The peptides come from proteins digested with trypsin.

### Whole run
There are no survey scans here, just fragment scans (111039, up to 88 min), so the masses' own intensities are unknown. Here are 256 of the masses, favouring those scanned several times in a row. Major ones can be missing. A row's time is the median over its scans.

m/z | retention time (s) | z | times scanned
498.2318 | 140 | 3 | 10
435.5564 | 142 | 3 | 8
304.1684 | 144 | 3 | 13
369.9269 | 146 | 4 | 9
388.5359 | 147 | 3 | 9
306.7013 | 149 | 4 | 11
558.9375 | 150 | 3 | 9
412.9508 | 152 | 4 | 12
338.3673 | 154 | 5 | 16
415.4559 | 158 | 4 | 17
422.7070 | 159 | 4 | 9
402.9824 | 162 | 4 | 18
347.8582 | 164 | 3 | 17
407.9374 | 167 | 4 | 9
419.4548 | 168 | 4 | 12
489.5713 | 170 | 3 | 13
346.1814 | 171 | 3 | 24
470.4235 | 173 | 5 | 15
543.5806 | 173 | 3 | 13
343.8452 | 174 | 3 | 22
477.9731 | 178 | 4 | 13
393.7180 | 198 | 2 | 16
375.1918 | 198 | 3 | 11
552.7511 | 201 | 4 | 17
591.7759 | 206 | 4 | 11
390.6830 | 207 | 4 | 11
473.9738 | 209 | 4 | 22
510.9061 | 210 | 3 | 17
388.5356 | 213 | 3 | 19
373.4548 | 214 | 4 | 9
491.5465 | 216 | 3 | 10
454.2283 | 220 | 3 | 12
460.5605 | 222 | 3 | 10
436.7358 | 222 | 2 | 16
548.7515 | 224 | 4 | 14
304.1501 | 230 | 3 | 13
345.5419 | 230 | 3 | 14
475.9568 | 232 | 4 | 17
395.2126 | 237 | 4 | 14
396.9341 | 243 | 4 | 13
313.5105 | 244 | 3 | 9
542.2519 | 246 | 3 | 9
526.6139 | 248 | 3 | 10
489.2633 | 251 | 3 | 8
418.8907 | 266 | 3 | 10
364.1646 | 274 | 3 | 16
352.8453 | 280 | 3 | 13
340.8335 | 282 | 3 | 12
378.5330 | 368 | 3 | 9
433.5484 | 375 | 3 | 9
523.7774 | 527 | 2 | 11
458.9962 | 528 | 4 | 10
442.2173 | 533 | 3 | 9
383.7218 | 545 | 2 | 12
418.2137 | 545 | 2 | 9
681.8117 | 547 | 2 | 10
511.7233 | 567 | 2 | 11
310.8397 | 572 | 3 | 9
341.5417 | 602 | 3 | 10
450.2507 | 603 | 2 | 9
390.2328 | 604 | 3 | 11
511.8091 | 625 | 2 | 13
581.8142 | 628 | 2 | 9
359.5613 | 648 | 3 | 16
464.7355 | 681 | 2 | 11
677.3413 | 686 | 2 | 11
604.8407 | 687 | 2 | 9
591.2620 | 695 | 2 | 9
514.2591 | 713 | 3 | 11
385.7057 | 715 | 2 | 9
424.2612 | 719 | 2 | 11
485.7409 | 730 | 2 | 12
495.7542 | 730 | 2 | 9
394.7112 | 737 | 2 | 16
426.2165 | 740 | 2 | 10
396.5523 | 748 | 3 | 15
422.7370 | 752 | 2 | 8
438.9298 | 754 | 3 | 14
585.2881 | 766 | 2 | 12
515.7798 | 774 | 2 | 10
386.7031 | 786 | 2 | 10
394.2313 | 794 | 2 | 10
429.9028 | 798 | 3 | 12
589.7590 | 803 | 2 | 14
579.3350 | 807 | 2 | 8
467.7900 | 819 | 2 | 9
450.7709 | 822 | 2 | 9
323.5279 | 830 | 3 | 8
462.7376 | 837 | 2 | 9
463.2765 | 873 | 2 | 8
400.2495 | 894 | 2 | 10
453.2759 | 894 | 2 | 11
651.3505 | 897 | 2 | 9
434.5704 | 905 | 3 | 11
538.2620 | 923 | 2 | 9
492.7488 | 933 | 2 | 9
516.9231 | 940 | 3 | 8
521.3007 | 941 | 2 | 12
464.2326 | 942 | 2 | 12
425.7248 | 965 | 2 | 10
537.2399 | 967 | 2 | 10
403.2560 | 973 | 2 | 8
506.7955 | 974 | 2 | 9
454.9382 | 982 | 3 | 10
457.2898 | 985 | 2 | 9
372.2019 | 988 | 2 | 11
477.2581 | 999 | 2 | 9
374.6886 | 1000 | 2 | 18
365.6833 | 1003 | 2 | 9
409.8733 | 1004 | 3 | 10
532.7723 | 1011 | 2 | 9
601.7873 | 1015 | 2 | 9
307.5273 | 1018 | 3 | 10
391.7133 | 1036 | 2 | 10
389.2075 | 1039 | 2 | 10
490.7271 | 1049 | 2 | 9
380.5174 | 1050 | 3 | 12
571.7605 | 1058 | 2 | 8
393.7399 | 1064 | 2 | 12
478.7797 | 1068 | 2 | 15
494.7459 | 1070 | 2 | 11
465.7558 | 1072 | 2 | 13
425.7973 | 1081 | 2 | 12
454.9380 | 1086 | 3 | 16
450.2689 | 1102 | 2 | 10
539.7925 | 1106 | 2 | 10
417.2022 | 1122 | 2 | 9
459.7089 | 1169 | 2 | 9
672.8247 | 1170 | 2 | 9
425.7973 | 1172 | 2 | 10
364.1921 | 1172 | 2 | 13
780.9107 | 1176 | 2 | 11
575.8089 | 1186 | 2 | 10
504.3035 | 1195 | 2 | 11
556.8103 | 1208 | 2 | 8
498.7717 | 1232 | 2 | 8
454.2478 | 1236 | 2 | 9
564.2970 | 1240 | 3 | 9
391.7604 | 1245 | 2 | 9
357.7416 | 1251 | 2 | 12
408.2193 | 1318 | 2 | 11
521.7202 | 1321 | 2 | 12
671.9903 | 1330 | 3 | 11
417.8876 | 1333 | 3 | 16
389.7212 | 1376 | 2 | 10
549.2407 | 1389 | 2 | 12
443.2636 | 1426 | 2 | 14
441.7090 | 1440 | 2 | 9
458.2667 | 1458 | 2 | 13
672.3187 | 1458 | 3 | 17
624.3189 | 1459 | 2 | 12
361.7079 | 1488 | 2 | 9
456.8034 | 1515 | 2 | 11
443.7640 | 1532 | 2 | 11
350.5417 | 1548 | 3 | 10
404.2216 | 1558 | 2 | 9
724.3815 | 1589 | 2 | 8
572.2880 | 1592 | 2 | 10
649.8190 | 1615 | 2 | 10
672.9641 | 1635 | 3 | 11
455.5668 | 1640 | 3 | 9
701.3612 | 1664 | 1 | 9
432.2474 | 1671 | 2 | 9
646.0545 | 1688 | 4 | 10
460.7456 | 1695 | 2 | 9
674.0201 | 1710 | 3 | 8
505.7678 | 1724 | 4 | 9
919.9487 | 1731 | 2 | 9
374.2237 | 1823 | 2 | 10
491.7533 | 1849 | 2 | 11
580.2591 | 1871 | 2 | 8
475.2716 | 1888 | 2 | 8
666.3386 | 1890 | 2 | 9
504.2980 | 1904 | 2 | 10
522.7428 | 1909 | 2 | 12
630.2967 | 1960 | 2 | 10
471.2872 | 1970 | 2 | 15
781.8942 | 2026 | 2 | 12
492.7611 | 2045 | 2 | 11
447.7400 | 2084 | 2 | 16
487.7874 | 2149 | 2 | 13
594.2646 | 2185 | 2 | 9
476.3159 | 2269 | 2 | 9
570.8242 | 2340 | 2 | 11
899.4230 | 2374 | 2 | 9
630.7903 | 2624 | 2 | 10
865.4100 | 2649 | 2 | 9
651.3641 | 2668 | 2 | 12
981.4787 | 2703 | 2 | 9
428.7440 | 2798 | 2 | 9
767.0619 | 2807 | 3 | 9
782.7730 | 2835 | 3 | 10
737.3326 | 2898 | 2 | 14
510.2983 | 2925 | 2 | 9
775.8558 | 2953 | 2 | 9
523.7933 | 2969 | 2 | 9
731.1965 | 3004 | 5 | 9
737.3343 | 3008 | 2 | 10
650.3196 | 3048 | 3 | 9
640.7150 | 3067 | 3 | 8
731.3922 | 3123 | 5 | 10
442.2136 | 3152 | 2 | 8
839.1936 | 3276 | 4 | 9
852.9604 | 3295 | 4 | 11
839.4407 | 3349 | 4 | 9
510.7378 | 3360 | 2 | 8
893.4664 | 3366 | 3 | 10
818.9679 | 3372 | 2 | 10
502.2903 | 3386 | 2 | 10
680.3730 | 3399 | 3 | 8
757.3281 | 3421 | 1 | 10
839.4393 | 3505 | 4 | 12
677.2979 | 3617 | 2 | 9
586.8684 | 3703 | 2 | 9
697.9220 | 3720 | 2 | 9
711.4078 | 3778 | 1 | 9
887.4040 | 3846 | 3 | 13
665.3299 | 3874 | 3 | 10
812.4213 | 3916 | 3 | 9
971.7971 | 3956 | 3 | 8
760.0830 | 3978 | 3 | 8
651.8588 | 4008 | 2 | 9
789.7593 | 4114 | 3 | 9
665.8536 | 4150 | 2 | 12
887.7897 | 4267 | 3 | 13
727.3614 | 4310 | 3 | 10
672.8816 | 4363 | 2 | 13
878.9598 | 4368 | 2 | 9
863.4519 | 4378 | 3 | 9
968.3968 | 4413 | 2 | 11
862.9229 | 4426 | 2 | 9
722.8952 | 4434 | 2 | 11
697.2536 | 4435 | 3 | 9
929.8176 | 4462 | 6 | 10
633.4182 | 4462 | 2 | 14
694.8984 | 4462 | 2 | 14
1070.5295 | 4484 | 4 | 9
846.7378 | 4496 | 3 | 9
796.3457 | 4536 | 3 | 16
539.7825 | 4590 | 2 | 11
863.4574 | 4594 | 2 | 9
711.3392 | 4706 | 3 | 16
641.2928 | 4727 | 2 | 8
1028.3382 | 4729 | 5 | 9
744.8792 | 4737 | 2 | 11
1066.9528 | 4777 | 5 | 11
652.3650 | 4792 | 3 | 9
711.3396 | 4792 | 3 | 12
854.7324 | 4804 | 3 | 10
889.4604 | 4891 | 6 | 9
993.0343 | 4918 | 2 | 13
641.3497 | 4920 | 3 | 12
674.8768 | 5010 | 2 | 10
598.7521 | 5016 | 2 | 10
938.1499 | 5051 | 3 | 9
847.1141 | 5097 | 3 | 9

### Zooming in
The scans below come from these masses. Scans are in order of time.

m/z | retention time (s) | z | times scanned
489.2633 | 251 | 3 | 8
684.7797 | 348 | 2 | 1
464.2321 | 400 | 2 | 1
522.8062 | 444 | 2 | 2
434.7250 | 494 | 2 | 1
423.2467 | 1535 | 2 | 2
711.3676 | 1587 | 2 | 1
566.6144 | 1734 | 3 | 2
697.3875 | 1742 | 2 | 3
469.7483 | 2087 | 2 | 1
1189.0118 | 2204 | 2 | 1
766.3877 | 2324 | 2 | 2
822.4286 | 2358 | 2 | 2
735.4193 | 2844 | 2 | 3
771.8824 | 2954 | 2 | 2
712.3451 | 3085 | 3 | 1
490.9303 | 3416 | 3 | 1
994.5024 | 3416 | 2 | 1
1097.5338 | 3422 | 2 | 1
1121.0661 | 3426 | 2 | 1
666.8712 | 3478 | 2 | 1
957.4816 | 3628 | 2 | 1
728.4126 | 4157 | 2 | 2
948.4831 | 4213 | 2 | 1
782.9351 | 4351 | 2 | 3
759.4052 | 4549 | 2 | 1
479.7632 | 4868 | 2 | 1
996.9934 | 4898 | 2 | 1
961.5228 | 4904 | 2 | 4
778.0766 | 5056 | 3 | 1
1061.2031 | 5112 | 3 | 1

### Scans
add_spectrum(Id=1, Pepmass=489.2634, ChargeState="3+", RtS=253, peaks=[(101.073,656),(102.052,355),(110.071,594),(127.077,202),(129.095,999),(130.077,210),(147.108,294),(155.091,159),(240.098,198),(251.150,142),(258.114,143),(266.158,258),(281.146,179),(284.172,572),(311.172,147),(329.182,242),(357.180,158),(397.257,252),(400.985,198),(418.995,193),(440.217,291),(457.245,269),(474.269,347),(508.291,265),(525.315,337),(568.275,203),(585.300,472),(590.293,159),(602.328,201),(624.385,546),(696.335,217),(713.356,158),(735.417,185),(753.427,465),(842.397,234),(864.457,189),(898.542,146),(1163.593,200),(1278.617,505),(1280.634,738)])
Top hit: KAEQQQEVQIHK, 99%
Assigned peaks:
- imm. H, 110.071
- y2, 284.172
- y5, 624.385
- b5, 585.300
- y6, 753.427
- y4, 525.315
- b4-NH3, 440.217
- b4, 457.245
- y4-NH3, 508.291
- y3, 397.257
- b3, 329.182
- b7, 842.397
- b6-NH3, 696.335
- b5-NH3, 568.275
- y7-NH3, 864.457
- y6-H2O, 735.417
- b6^2+, 357.180
- b6, 713.356
- b3-H2O, 311.172
- int(IH), 251.150

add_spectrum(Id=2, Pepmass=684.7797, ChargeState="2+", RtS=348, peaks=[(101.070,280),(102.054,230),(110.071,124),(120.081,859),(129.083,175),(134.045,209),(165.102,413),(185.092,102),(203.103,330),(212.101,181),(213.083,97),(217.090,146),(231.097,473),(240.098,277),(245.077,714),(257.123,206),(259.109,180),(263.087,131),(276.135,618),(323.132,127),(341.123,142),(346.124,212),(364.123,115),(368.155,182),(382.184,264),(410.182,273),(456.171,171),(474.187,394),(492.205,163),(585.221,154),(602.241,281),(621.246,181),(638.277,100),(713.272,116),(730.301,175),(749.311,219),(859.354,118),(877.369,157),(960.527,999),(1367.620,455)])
Top hit: FQSEEQQQTED, 99%
Assigned peaks:
- imm. F, 120.081
- y2-H2O, 245.077
- b2, 276.135
- int(TE), 231.097
- y4-H2O, 474.187
- int(TE-CO), 203.103
- y5-H2O, 602.241
- imm. Q, 101.070
- imm. E, 102.054
- b6, 749.311
- y3-H2O, 346.124
- y1, 134.045
- int(QQ), 257.123
- b5, 621.246
- b2-NH3, 259.109
- y6-H2O, 730.301
- b4, 492.205
- b7, 877.369
- y2, 263.087
- b7-H2O, 859.354

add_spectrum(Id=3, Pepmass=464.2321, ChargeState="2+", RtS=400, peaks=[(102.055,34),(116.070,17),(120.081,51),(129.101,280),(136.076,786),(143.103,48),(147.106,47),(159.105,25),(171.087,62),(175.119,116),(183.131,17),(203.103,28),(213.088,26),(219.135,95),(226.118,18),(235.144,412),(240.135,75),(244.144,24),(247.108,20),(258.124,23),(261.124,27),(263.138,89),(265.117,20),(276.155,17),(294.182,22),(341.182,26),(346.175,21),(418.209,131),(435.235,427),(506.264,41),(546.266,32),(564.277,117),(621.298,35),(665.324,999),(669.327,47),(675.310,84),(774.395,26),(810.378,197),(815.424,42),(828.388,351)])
Top hit: VYTEPYR, 99%
Assigned peaks:
- y5, 665.324
- imm. Y, 136.076
- y3, 435.235
- a2, 235.144
- y6, 828.388
- y6-H2O, 810.378
- y3-NH3, 418.209
- y4, 564.277
- y1, 175.119
- b2, 263.138
- imm. E, 102.055
- y4-H2O, 546.266
- int(PY), 261.124
- b3-H2O, 346.175
- int(YT-H2O), 247.108
- int(YT), 265.117

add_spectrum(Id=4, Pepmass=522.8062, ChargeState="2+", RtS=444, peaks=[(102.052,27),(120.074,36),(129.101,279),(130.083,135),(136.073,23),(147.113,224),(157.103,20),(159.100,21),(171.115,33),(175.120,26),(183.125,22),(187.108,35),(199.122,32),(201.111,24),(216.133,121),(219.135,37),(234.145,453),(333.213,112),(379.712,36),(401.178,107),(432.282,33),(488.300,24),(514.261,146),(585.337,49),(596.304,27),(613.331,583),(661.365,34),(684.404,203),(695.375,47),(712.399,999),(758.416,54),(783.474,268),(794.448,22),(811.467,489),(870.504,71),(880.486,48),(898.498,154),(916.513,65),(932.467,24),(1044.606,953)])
Top hit: REDLVVVSK, 99%
Assigned peaks:
- b6, 712.399
- precursor, 1044.606
- b5, 613.331
- b7, 811.467
- y2, 234.145
- y1-H2O, 129.101
- a7, 783.474
- y1, 147.113
- a6, 684.404
- b8, 898.498
- b4, 514.261
- y2-H2O, 216.133
- y3, 333.213
- b3, 401.178
- a8, 870.504
- a5, 585.337
- b8-H2O, 880.486
- b6-NH3, 695.375
- int(VS), 187.108
- y4, 432.282
- b5-NH3, 596.304
- b7-NH3, 794.448

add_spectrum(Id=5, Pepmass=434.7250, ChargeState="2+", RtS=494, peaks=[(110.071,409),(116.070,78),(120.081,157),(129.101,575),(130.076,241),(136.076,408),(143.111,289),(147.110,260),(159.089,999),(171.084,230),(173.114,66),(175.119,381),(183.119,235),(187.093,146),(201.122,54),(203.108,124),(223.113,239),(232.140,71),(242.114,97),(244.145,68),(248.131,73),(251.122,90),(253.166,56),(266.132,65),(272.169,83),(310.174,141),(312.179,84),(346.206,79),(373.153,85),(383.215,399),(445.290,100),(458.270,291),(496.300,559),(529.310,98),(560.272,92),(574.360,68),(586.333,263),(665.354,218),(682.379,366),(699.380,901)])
Top hit: DAWLAHR, 98%
Assigned peaks:
- y4, 496.300
- imm. H, 110.071
- y3, 383.215
- y1, 175.119
- y5, 682.379
- y5-NH3, 665.354
- b3, 373.153
- y2, 312.179

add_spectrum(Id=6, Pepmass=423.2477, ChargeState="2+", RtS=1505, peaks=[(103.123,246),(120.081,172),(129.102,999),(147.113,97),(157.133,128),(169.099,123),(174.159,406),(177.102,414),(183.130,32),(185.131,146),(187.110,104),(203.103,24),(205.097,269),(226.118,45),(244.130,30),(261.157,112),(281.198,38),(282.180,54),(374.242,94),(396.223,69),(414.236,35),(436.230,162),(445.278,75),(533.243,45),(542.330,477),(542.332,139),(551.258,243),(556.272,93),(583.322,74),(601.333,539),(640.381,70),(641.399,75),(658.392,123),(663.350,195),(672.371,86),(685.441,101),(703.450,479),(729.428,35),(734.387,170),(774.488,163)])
Top hit: GFVPALNK, 99%
Assigned peaks:
- y1-H2O, 129.102
- y5, 542.330
- a2, 177.102
- b2, 205.097
- imm. F, 120.081
- y2, 261.157
- y1, 147.113
- y3, 374.242
- y4, 445.278
- y6, 641.399
- int(PALN), 396.223
- int(PAL), 282.180
- y2-NH3, 244.130

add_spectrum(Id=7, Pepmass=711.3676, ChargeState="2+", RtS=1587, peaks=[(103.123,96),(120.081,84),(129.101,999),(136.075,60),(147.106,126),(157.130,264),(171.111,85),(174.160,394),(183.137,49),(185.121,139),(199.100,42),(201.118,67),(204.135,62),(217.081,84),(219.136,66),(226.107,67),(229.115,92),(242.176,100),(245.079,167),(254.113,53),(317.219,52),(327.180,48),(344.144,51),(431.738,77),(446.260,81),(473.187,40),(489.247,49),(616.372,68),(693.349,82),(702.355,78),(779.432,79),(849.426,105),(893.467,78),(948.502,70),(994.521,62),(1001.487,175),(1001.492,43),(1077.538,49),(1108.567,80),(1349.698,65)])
Top hit: ALENTNYAVELGK, 99%
Assigned peaks:
- y1-H2O, 129.101
- y4, 446.260
- y10, 1108.567
- y7, 779.432
- precursor-H2O^2+, 702.355
- y8, 893.467
- y6, 616.372
- y2, 204.135
- y9, 994.521
- imm. Y, 136.075
- y3, 317.219
- y9-NH3^2+, 489.247

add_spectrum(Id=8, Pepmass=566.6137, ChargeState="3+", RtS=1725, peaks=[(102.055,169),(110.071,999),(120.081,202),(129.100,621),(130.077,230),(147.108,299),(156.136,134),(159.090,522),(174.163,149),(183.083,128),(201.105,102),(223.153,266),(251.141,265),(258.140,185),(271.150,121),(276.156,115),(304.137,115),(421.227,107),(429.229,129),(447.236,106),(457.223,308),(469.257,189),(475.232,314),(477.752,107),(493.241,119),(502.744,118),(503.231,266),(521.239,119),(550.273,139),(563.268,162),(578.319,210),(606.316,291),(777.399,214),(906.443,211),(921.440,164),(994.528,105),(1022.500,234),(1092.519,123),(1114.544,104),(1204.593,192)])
Top hit: HLFAHWETLSAEEK, 99%
Assigned peaks:
- imm. H, 110.071
- imm. W, 159.090
- b5, 606.316
- a2, 223.153
- y7, 777.399
- y8, 906.443
- a5, 578.319
- imm. F, 120.081
- b10-H2O, 1204.593
- b4, 469.257
- imm. E, 102.055
- b7, 921.440
- y5, 563.268
- y9, 1092.519
- b8-H2O^2+, 502.744
- y2, 276.156

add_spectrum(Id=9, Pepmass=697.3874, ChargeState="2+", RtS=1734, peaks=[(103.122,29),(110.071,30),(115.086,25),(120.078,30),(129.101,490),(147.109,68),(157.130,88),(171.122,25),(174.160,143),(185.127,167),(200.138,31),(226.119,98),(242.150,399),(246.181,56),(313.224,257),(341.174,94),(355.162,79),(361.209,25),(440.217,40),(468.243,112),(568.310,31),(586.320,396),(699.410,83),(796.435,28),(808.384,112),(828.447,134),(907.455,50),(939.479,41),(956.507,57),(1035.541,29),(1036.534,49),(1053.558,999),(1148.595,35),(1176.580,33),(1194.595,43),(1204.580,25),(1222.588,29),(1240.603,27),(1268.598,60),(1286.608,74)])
Top hit: LAGVPQELPQDVK, 99%
Assigned peaks:
- y9, 1053.558
- y1-H2O, 129.101
- b3, 242.150
- y5, 586.320
- b2, 185.127
- y7, 828.447
- int(PQEL), 468.243
- int(PQ), 226.119
- y6, 699.410
- int(PQE), 355.162
- y8, 956.507
- y2, 246.181
- y9-NH3, 1036.534
- y8-NH3, 939.479
- int(PQDV), 440.217
- b11, 1148.595
- y5-H2O, 568.310
- y9-H2O, 1035.541
- y3, 361.209

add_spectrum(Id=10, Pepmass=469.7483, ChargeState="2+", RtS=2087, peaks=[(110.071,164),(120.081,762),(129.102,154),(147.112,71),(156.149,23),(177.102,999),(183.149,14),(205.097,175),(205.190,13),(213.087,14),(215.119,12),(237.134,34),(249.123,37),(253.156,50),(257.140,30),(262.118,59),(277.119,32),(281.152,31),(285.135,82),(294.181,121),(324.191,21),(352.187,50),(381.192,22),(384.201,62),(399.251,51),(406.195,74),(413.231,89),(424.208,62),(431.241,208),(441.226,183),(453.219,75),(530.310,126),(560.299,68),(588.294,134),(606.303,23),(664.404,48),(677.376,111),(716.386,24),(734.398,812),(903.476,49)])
Top hit: GFGFVHFK, 99%
Assigned peaks:
- a2, 177.102
- y6, 734.398
- imm. F, 120.081
- y3, 431.241
- int(GFVH), 441.226
- b2, 205.097
- imm. H, 110.071
- y1-H2O, 129.102
- y4, 530.310
- y2, 294.181
- y5, 677.376
- y3-H2O, 413.231
- int(HF), 285.135
- y1, 147.112
- int(FVH), 384.201
- b3, 262.118
- int(VH), 237.134
- int(HF-CO), 257.140

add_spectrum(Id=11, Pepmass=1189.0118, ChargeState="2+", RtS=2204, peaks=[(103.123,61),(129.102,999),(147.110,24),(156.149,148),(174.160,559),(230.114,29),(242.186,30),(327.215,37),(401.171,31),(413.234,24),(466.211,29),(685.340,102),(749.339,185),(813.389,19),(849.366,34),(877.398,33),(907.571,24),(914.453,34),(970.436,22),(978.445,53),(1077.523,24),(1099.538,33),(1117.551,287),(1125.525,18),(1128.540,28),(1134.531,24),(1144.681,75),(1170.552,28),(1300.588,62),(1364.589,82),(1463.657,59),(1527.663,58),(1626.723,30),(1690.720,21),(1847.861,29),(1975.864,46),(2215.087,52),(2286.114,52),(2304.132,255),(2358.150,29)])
Top hit: VGEDPSTYYGDDVTQPWGSM(ox)R picked at isotope +1, 90%
Assigned peaks:
- a2, 129.102
- y6, 749.339
- y6-CH4SO, 685.340
- y12, 1364.589
- y12-CH4SO, 1300.588
- y13-CH4SO, 1463.657
- y13, 1527.663
- y8, 978.445
- y17, 1975.864
- y8-CH4SO, 914.453
- b8, 849.366
- y7, 877.398
- b4, 401.171
- y14-CH4SO, 1626.723
- y4, 466.211
- int(TQ), 230.114
- y10-CH4SO, 1128.540
- y9, 1077.523
- y14, 1690.720

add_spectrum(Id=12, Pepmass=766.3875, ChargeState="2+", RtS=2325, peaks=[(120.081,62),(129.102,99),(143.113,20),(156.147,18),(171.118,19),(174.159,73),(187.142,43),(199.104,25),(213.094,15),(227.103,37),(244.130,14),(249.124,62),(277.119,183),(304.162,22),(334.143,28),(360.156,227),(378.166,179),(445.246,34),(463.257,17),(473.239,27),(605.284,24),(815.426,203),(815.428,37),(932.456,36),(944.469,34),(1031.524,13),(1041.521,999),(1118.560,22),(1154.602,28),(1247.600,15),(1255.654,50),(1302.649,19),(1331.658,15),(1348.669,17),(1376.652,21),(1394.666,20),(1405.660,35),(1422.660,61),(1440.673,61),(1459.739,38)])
Top hit: FETIPEPLTAEER, 99%
Assigned peaks:
- y9, 1041.521
- b3-H2O, 360.156
- y7, 815.426
- b2, 277.119
- b3, 378.166
- a2, 249.124
- imm. F, 120.081
- y11, 1255.654
- int(PE), 227.103
- y8, 944.469
- y10, 1154.602
- b4-H2O, 473.239
- y5, 605.284
- y2, 304.162
Another precursor seems to contribute: AVLESVGIEVEEEK, charge 2, m/z 765.90; its peaks: y8 932.456, y9 1031.524, y10 1118.560, y11 1247.600

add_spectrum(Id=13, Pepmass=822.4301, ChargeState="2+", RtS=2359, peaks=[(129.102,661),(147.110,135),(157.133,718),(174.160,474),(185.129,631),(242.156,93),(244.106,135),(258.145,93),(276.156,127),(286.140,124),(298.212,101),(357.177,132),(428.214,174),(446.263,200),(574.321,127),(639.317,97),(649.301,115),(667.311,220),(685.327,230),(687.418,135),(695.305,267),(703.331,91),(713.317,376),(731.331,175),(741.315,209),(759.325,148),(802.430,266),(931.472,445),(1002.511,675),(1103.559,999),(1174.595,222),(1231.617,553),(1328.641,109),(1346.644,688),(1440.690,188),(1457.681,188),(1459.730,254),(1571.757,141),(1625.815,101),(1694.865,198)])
Top hit: AILDGATAEDLQAVEK, 99%
Assigned peaks:
- y10, 1103.559
- a2, 157.133
- y13, 1346.644
- y9, 1002.511
- y1-H2O, 129.102
- b2, 185.129
- y12, 1231.617
- y8, 931.472
- y7, 802.430
- y14, 1459.730
- y11, 1174.595
- y4, 446.263
- int(DLQA), 428.214
- int(DLQ), 357.177
- y5, 574.321
- y2, 276.156
- int(LDG), 286.140
- y13-H2O, 1328.641
- b3, 298.212
- y2-H2O, 258.145

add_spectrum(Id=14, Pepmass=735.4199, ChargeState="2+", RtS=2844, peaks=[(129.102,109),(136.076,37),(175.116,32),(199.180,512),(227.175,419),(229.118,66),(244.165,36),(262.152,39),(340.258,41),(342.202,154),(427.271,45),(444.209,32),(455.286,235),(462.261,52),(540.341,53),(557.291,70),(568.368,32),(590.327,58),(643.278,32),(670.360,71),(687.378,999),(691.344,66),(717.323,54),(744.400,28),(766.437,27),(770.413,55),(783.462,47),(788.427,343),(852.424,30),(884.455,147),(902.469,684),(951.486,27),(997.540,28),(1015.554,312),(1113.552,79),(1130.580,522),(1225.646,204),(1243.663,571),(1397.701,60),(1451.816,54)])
Top hit: LILDLNTPGASISR, 99%
Assigned peaks:
- y7, 687.378
- y9, 902.469
- y12, 1243.663
- y11, 1130.580
- a2, 199.180
- b2, 227.175
- y8, 788.427
- y10, 1015.554
- b4, 455.286
- y12-H2O, 1225.646
- int(ILD), 342.202
- y9-H2O, 884.455
- y11-NH3, 1113.552
- int(LD), 229.118
- y6, 590.327
- y8-H2O, 770.413
- b7, 783.462
- b3, 340.258
- y2, 262.152
- y1, 175.116
- b5, 568.368
- int(DLNT), 444.209
- y10-H2O, 997.540
- b7-NH3, 766.437

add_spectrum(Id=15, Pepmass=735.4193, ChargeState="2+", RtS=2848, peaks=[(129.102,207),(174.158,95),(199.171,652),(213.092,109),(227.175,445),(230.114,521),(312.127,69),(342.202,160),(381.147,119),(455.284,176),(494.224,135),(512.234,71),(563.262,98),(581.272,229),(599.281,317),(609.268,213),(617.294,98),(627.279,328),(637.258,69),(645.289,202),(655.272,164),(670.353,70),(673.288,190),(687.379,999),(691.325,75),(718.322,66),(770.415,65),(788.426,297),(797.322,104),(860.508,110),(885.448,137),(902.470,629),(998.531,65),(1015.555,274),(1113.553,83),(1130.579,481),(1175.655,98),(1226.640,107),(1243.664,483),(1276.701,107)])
The same precursor as scan 14 and at about the same time. Shared peaks include that scan's b2, b4, y7, y8, y9, y10, y11 and y12.
Top hit: LILDLNTPGASISR, 90%
Assigned peaks:
- y7, 687.379
- y9, 902.470
- y12, 1243.664
- y11, 1130.579
- b2, 227.175
- y8, 788.426
- y10, 1015.555
- b4, 455.284
- int(ILD), 342.202
- y9-NH3, 885.448
- y12-NH3, 1226.640
- y11-NH3, 1113.553
- y7-NH3, 670.353
- y10-NH3, 998.531
- y8-H2O, 770.415

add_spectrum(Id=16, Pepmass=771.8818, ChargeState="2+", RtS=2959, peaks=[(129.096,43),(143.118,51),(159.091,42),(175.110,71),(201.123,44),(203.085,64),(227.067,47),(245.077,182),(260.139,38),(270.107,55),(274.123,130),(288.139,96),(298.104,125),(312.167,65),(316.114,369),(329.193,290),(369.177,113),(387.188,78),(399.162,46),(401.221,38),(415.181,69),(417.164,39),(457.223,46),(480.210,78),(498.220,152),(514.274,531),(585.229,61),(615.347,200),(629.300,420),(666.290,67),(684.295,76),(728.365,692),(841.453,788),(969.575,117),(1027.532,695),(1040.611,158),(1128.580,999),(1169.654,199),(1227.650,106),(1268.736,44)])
Top hit: EDAVTWLVDGQPGR, 99%
Assigned peaks:
- y10, 1128.580
- y8, 841.453
- y9, 1027.532
- y7, 728.365
- y5, 514.274
- y6, 629.300
- b3, 316.114
- y3, 329.193
- b2, 245.077
- b5-H2O, 498.220
- b3-H2O, 298.104
- y11, 1227.650
- a4, 387.188
- b6-H2O, 684.295
- b4, 415.181
- y3-NH3, 312.167
- b2-H2O, 227.067
- int(VT), 201.123
- imm. W, 159.091
- int(TWL), 401.221
Another precursor seems to contribute: MAAVEAQLLPETLR, charge 2, m/z 771.42; its peaks: b2 203.085, b3 274.123, y5 615.347, y8 969.575, y9 1040.611, y10 1169.654

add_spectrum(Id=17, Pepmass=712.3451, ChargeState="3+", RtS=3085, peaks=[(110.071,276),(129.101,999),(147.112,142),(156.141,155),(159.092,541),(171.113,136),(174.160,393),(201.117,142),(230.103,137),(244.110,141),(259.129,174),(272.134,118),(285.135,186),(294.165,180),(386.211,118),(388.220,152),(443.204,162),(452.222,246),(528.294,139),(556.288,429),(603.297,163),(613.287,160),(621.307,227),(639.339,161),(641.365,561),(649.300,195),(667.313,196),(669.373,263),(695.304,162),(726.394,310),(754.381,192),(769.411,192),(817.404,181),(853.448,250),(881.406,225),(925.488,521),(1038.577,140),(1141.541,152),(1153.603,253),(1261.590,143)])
Top hit: HFSALIGWNDLDNSISAM(ox)K, 99%
Assigned peaks:
- y1-H2O, 129.101
- imm. W, 159.092
- b5, 556.288
- b7, 726.394
- imm. H, 110.071
- b6, 669.373
- y4, 452.222
- y8, 881.406
- b2, 285.135
- y8-CH4SO, 817.404
- b4, 443.204
- y4-CH4SO, 388.220
- b10, 1141.541
- y1, 147.112
- a5, 528.294

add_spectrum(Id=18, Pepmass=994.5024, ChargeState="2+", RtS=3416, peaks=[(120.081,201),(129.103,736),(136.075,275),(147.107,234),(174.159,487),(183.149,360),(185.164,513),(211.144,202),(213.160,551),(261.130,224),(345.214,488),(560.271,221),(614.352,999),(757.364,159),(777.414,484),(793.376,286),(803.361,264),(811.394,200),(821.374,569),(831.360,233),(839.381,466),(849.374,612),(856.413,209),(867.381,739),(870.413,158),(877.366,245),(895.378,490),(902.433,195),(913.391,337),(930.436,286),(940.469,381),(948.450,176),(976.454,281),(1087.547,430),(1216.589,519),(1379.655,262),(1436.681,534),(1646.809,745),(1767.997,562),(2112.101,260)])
Top hit: VLEPLGYEFYYPTAPTK, 99%
Assigned peaks:
- y6, 614.352
- y14, 1646.809
- y1-H2O, 129.103
- b2, 213.160
- y12, 1436.681
- y10, 1216.589
- a2, 185.164
- y3, 345.214
- y7, 777.414
- y9, 1087.547
- int(PL-CO), 183.149
- imm. Y, 136.075
- y11, 1379.655
- int(PLGYE), 560.271
- int(PL), 211.144
- imm. F, 120.081

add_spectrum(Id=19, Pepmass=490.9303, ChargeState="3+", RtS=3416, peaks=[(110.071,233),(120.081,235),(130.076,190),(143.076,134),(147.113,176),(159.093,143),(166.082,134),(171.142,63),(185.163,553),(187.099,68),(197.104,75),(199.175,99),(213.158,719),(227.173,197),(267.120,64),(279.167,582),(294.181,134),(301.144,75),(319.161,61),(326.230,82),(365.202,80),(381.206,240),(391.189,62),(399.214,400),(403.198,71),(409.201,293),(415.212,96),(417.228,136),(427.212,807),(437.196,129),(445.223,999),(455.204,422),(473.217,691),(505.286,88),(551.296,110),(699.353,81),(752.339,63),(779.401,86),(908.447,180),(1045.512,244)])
Top hit: VNVLHELDWAFK, 99%
Assigned peaks:
- y8, 1045.512
- y6-H2O^2+, 381.206
- imm. F, 120.081
- imm. H, 110.071
- y7, 908.447
- y1, 147.113
- imm. W, 159.093
- y2, 294.181
- y4, 551.296
- y6, 779.401

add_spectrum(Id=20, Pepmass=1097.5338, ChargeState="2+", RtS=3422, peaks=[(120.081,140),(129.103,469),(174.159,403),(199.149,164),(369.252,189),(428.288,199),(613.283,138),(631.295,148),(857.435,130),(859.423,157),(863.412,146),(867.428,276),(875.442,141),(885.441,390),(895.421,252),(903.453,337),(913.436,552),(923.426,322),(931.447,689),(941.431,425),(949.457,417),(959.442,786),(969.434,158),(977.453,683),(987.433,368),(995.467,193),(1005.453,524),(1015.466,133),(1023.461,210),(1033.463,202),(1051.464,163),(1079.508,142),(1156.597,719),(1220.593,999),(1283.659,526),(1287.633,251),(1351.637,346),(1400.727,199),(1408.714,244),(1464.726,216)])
Top hit: VTESVDVLMPTVGEITGGSM(ox)R, 80%
Assigned peaks:
- y12, 1220.593
- y12-CH4SO, 1156.597
- y13, 1351.637
- y9, 923.426
- y13-CH4SO, 1287.633
- y14, 1464.726
- y14-CH4SO, 1400.727
- y9-CH4SO, 859.423
- b6, 631.295
- b6-H2O, 613.283

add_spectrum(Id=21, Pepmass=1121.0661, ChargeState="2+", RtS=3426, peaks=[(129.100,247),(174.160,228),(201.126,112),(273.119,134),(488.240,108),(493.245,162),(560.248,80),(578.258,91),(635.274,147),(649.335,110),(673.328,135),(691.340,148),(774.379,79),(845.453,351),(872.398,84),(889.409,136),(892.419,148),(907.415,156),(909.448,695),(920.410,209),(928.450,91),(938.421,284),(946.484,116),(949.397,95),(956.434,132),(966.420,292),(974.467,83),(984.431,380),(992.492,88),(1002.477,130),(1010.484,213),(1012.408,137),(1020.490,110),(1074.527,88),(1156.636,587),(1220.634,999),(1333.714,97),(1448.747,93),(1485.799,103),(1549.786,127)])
Top hit: SGQFTGLTDIPLTPYGVAQM(ox)K picked at isotope +1, 99%
Assigned peaks:
- y11, 1220.634
- y8, 909.448
- y11-CH4SO, 1156.636
- y8-CH4SO, 845.453
- y4, 493.245
- b9, 907.415
- y8-NH3, 892.419
- b7, 691.340
- b9-H2O, 889.409
- b7-H2O, 673.328
- b3, 273.119
- b10-H2O, 1002.477
- y14, 1549.786
- b10, 1020.490
- y6, 649.335
- y14-CH4SO, 1485.799
- y12, 1333.714
- y13, 1448.747
- b6, 578.258
- y9-H2O, 992.492
- b6-H2O, 560.248
- b8-H2O, 774.379

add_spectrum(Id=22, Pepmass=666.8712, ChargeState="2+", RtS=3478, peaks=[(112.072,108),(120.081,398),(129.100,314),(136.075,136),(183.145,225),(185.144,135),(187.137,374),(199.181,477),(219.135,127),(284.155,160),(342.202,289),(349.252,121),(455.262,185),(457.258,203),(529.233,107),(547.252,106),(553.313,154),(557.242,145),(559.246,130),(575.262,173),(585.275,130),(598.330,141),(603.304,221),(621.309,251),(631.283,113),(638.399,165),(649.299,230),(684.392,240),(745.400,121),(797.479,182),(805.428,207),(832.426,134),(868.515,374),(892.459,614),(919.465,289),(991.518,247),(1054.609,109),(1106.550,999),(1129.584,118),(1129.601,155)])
Top hit: IIDVSSIMEVAR, 55%
Assigned peaks:
- y10, 1106.550
- y8, 892.459
- a2, 199.181
- b3, 342.202
- y9, 991.518
- y7, 805.428

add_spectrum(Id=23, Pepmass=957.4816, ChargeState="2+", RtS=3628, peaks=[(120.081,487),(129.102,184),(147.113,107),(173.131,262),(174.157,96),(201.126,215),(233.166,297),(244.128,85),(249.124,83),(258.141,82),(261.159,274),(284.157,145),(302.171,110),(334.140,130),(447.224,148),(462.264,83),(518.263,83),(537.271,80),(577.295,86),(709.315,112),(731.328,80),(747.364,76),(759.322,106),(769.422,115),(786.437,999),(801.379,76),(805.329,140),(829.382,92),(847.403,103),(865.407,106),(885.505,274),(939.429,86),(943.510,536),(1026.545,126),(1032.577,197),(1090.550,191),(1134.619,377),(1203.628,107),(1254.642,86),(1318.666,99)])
Top hit: IFADFDIM(ox)PENLTIEK picked at isotope +2, 90%
Assigned peaks:
- y8, 943.510
- imm. F, 120.081
- a2, 233.166
- b2, 261.159
- y9, 1090.550
- y1-H2O, 129.102
- b4, 447.224
- int(FAD), 334.140
- y9-CH4SO, 1026.545
- b6, 709.315
- y10, 1203.628
- y1, 147.113
- y11, 1318.666
- y2-H2O, 258.141

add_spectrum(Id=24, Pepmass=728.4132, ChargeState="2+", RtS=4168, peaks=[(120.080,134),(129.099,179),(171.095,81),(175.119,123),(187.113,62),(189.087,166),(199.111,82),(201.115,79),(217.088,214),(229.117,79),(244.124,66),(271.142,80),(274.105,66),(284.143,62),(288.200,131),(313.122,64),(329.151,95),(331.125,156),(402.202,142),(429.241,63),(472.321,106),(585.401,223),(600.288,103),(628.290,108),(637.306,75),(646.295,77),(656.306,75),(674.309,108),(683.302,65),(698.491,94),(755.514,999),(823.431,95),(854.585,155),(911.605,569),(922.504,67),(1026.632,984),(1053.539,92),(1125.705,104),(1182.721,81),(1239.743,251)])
Top hit: SEGGVDGVGILAILR, 99%
Assigned peaks:
- y7, 755.514
- y10, 1026.632
- y9, 911.605
- y13, 1239.743
- a2, 189.087
- b4, 331.125
- y8, 854.585
- y2, 288.200
- y1, 175.119
- y4, 472.321
- y11, 1125.705
- y6, 698.491
- y12, 1182.721
- b3, 274.105
- b8-H2O, 683.302

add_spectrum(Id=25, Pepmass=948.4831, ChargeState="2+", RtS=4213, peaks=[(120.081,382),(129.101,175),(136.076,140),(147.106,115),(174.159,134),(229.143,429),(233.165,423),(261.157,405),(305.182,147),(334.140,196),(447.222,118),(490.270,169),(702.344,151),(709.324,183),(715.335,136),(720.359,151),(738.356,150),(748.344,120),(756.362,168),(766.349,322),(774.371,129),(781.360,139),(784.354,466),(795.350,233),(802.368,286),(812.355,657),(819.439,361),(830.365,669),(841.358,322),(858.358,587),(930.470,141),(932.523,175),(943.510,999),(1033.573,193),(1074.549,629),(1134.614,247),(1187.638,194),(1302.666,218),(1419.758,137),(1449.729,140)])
Top hit: IFADFDIMPENLTIEK, 90%
Assigned peaks:
- y8, 943.510
- y9, 1074.549
- a2, 233.165
- b2, 261.157
- imm. F, 120.081
- y11, 1302.666
- int(FAD), 334.140
- y10, 1187.638
- b6, 709.324
- y1-H2O, 129.101
- y12, 1449.729
- y13-NH3^2+, 774.371
- b4, 447.222

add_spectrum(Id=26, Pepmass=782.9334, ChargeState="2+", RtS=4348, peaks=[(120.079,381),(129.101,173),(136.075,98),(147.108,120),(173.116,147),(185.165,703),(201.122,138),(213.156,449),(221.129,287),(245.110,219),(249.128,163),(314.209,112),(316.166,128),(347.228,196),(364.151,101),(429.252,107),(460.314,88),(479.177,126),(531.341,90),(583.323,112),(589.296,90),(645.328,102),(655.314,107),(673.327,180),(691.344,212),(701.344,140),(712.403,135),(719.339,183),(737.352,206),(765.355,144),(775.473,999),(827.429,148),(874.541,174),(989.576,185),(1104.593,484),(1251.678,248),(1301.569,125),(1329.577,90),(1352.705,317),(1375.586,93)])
Top hit: LVTFDDVPFAISLK, 99%
Assigned peaks:
- y7, 775.473
- a2, 185.165
- y10, 1104.593
- b2, 213.156
- imm. F, 120.079
- y12, 1352.705
- y11, 1251.678
- y3, 347.228
- y9, 989.576
- b6-H2O, 673.327
- y8, 874.541
- y1-H2O, 129.101
- int(VT), 201.122
- int(PFA), 316.166
- int(TFDD), 479.177
- b3, 314.209
- y8-NH3^2+, 429.252
- int(TFD), 364.151
- y5, 531.341
- y4, 460.314

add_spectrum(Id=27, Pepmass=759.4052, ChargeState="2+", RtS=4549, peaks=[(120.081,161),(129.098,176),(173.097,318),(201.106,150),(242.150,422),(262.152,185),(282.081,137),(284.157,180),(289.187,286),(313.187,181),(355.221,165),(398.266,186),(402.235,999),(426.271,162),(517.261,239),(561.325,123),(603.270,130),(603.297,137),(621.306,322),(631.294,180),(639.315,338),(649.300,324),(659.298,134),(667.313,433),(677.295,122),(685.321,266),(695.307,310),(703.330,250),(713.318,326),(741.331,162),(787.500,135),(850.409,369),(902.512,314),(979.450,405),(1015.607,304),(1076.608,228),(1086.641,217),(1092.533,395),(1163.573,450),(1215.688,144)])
Top hit: AGLLALEFWDPASK, 99%
Assigned peaks:
- y4, 402.235
- y10, 1163.573
- b3, 242.150
- y8, 979.450
- y9, 1092.533
- y7, 850.409
- y5, 517.261
- b5, 426.271
- imm. F, 120.081

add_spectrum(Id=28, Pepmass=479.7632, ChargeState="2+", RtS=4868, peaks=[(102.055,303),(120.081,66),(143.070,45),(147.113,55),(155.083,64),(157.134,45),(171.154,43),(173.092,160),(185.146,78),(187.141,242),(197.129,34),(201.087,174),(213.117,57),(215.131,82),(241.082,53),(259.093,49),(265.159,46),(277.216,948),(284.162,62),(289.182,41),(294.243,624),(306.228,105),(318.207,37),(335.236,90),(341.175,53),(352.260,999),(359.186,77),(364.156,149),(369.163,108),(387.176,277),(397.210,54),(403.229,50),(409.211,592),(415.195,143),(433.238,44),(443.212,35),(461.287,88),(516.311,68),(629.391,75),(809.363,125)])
Top hit: AEELINAAK, 90%
Assigned peaks:
- imm. E, 102.055
- b2, 201.087
- a2, 173.092
- y6, 629.391
- y5, 516.311
- y1, 147.113
- y4, 403.229
- y3, 289.182
- b4, 443.212

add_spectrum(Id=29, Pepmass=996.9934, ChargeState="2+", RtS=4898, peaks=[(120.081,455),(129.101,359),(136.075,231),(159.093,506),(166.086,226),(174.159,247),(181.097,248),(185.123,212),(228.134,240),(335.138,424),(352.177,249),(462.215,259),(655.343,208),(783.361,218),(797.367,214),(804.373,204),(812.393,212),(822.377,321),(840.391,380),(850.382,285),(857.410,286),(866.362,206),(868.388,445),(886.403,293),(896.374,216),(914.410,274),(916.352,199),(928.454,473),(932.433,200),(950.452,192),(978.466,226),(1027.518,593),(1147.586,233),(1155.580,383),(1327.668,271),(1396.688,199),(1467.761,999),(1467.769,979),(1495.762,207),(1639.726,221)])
Top hit: HLGSLFSDAVQTASVQWF, 90%
Assigned peaks:
- b10, 1027.518
- imm. W, 159.093
- b9, 928.454
- imm. F, 120.081
- b11, 1155.580
- b8, 857.410
- b13, 1327.668
- y3-H2O, 462.215
- y1, 166.086
- b6, 655.343
- b15-H2O, 1495.762
- b14-H2O, 1396.688

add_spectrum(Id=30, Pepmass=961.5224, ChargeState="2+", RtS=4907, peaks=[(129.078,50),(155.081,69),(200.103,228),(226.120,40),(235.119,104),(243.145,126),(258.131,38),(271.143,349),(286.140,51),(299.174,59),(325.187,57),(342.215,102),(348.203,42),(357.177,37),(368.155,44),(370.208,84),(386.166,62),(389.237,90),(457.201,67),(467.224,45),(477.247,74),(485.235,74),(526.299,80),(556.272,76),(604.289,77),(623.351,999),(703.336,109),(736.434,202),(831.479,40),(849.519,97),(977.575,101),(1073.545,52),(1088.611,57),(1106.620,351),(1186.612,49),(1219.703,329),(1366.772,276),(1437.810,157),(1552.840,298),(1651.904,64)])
Top hit: AGAAVDAFIEQLLPHLEK, 99%
Assigned peaks:
- y5, 623.351
- y9, 1106.620
- b4, 271.143
- y10, 1219.703
- y13, 1552.840
- y11, 1366.772
- b3, 200.103
- y6, 736.434
- y12, 1437.810
- a4, 243.145
- b8, 703.336
- int(PH), 235.119
- a5, 342.215
- y8, 977.575
- y7, 849.519
- y3, 389.237
- b5, 370.208
- y4, 526.299
- b7, 556.272
- int(PHLE), 477.247
- b6, 485.235
- y14, 1651.904
- y9-H2O, 1088.611
- int(AVD), 286.140
- b12, 1186.612
- b6-H2O, 467.224
- int(LPH), 348.203
- int(AAVD), 357.177

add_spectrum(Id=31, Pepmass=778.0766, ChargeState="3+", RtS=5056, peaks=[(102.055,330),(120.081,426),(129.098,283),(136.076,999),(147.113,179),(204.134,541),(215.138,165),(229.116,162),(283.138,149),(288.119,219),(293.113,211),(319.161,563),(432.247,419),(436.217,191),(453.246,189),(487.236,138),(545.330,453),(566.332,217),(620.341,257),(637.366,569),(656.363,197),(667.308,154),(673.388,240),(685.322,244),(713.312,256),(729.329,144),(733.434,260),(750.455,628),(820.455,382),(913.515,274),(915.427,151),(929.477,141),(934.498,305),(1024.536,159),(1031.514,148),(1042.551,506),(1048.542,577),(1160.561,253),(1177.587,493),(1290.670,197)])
Top hit: LGPNALALYEIENNFQLLDGK, 99%
Assigned peaks:
- imm. Y, 136.076
- b8, 750.455
- y9, 1048.542
- b7, 637.366
- y3, 319.161
- y2, 204.134
- b10, 1042.551
- y10, 1177.587
- y5, 545.330
- imm. F, 120.081
- y4, 432.247
- y7, 820.455
- imm. E, 102.055
- y8, 934.498
- b9, 913.515
- b7-NH3, 620.341
- y10-NH3, 1160.561
- y6, 673.388
- b6, 566.332
- int(YE), 293.113
- y6-NH3, 656.363
- y11, 1290.670
- b5-NH3, 436.217
- b5, 453.246
- y1, 147.113
- int(PNA), 283.138
- y9-NH3, 1031.514

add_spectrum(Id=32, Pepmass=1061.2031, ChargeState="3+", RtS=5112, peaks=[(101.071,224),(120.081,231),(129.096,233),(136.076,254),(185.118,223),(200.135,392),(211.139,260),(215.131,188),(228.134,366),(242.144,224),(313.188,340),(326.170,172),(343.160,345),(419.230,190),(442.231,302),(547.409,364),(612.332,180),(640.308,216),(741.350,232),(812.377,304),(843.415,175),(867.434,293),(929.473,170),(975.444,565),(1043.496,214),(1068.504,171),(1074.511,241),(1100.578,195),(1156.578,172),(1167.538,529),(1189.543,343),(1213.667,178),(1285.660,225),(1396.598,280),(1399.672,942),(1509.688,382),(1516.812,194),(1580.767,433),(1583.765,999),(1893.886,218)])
Top hit: FLDHLDFLVIPVFNPDGYVYTWTHDR picked at isotope +2, 60%
Assigned peaks:
- y16-NH3^2+, 975.444
- y12, 1509.688
- y13^2+, 812.377
- imm. Y, 136.076
- b6, 741.350
- imm. F, 120.081
- y10-H2O^2+, 640.308
- b9, 1100.578
- b10, 1213.667

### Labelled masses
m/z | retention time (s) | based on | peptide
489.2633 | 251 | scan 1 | KAEQQQEVQIHK
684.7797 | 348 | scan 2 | FQSEEQQQTED
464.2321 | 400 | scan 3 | VYTEPYR
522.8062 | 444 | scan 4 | REDLVVVSK
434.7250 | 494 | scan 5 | DAWLAHR
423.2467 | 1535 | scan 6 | GFVPALNK
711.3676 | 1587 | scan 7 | ALENTNYAVELGK
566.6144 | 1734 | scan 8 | HLFAHWETLSAEEK
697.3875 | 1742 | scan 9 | LAGVPQELPQDVK
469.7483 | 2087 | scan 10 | GFGFVHFK
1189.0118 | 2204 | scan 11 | VGEDPSTYYGDDVTQPWGSM(ox)R picked at isotope +1
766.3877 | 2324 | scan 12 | FETIPEPLTAEER
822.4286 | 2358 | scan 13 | AILDGATAEDLQAVEK
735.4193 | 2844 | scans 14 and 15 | LILDLNTPGASISR
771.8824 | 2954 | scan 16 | EDAVTWLVDGQPGR
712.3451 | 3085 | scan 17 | HFSALIGWNDLDNSISAM(ox)K
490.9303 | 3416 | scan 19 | VNVLHELDWAFK
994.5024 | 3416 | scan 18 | VLEPLGYEFYYPTAPTK
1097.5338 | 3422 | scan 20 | VTESVDVLMPTVGEITGGSM(ox)R (uncertain)
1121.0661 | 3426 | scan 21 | SGQFTGLTDIPLTPYGVAQM(ox)K picked at isotope +1
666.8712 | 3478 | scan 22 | IIDVSSIMEVAR (uncertain)
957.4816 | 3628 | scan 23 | IFADFDIM(ox)PENLTIEK picked at isotope +2
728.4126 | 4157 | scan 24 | SEGGVDGVGILAILR
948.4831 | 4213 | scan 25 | IFADFDIMPENLTIEK
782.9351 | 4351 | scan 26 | LVTFDDVPFAISLK
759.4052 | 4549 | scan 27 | AGLLALEFWDPASK
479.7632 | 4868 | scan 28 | AEELINAAK
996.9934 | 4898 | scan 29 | HLGSLFSDAVQTASVQWF
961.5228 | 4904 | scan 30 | AGAAVDAFIEQLLPHLEK
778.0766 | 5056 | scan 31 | LGPNALALYEIENNFQLLDGK
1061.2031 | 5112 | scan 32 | FLDHLDFLVIPVFNPDGYVYTWTHDR picked at isotope +2 (uncertain)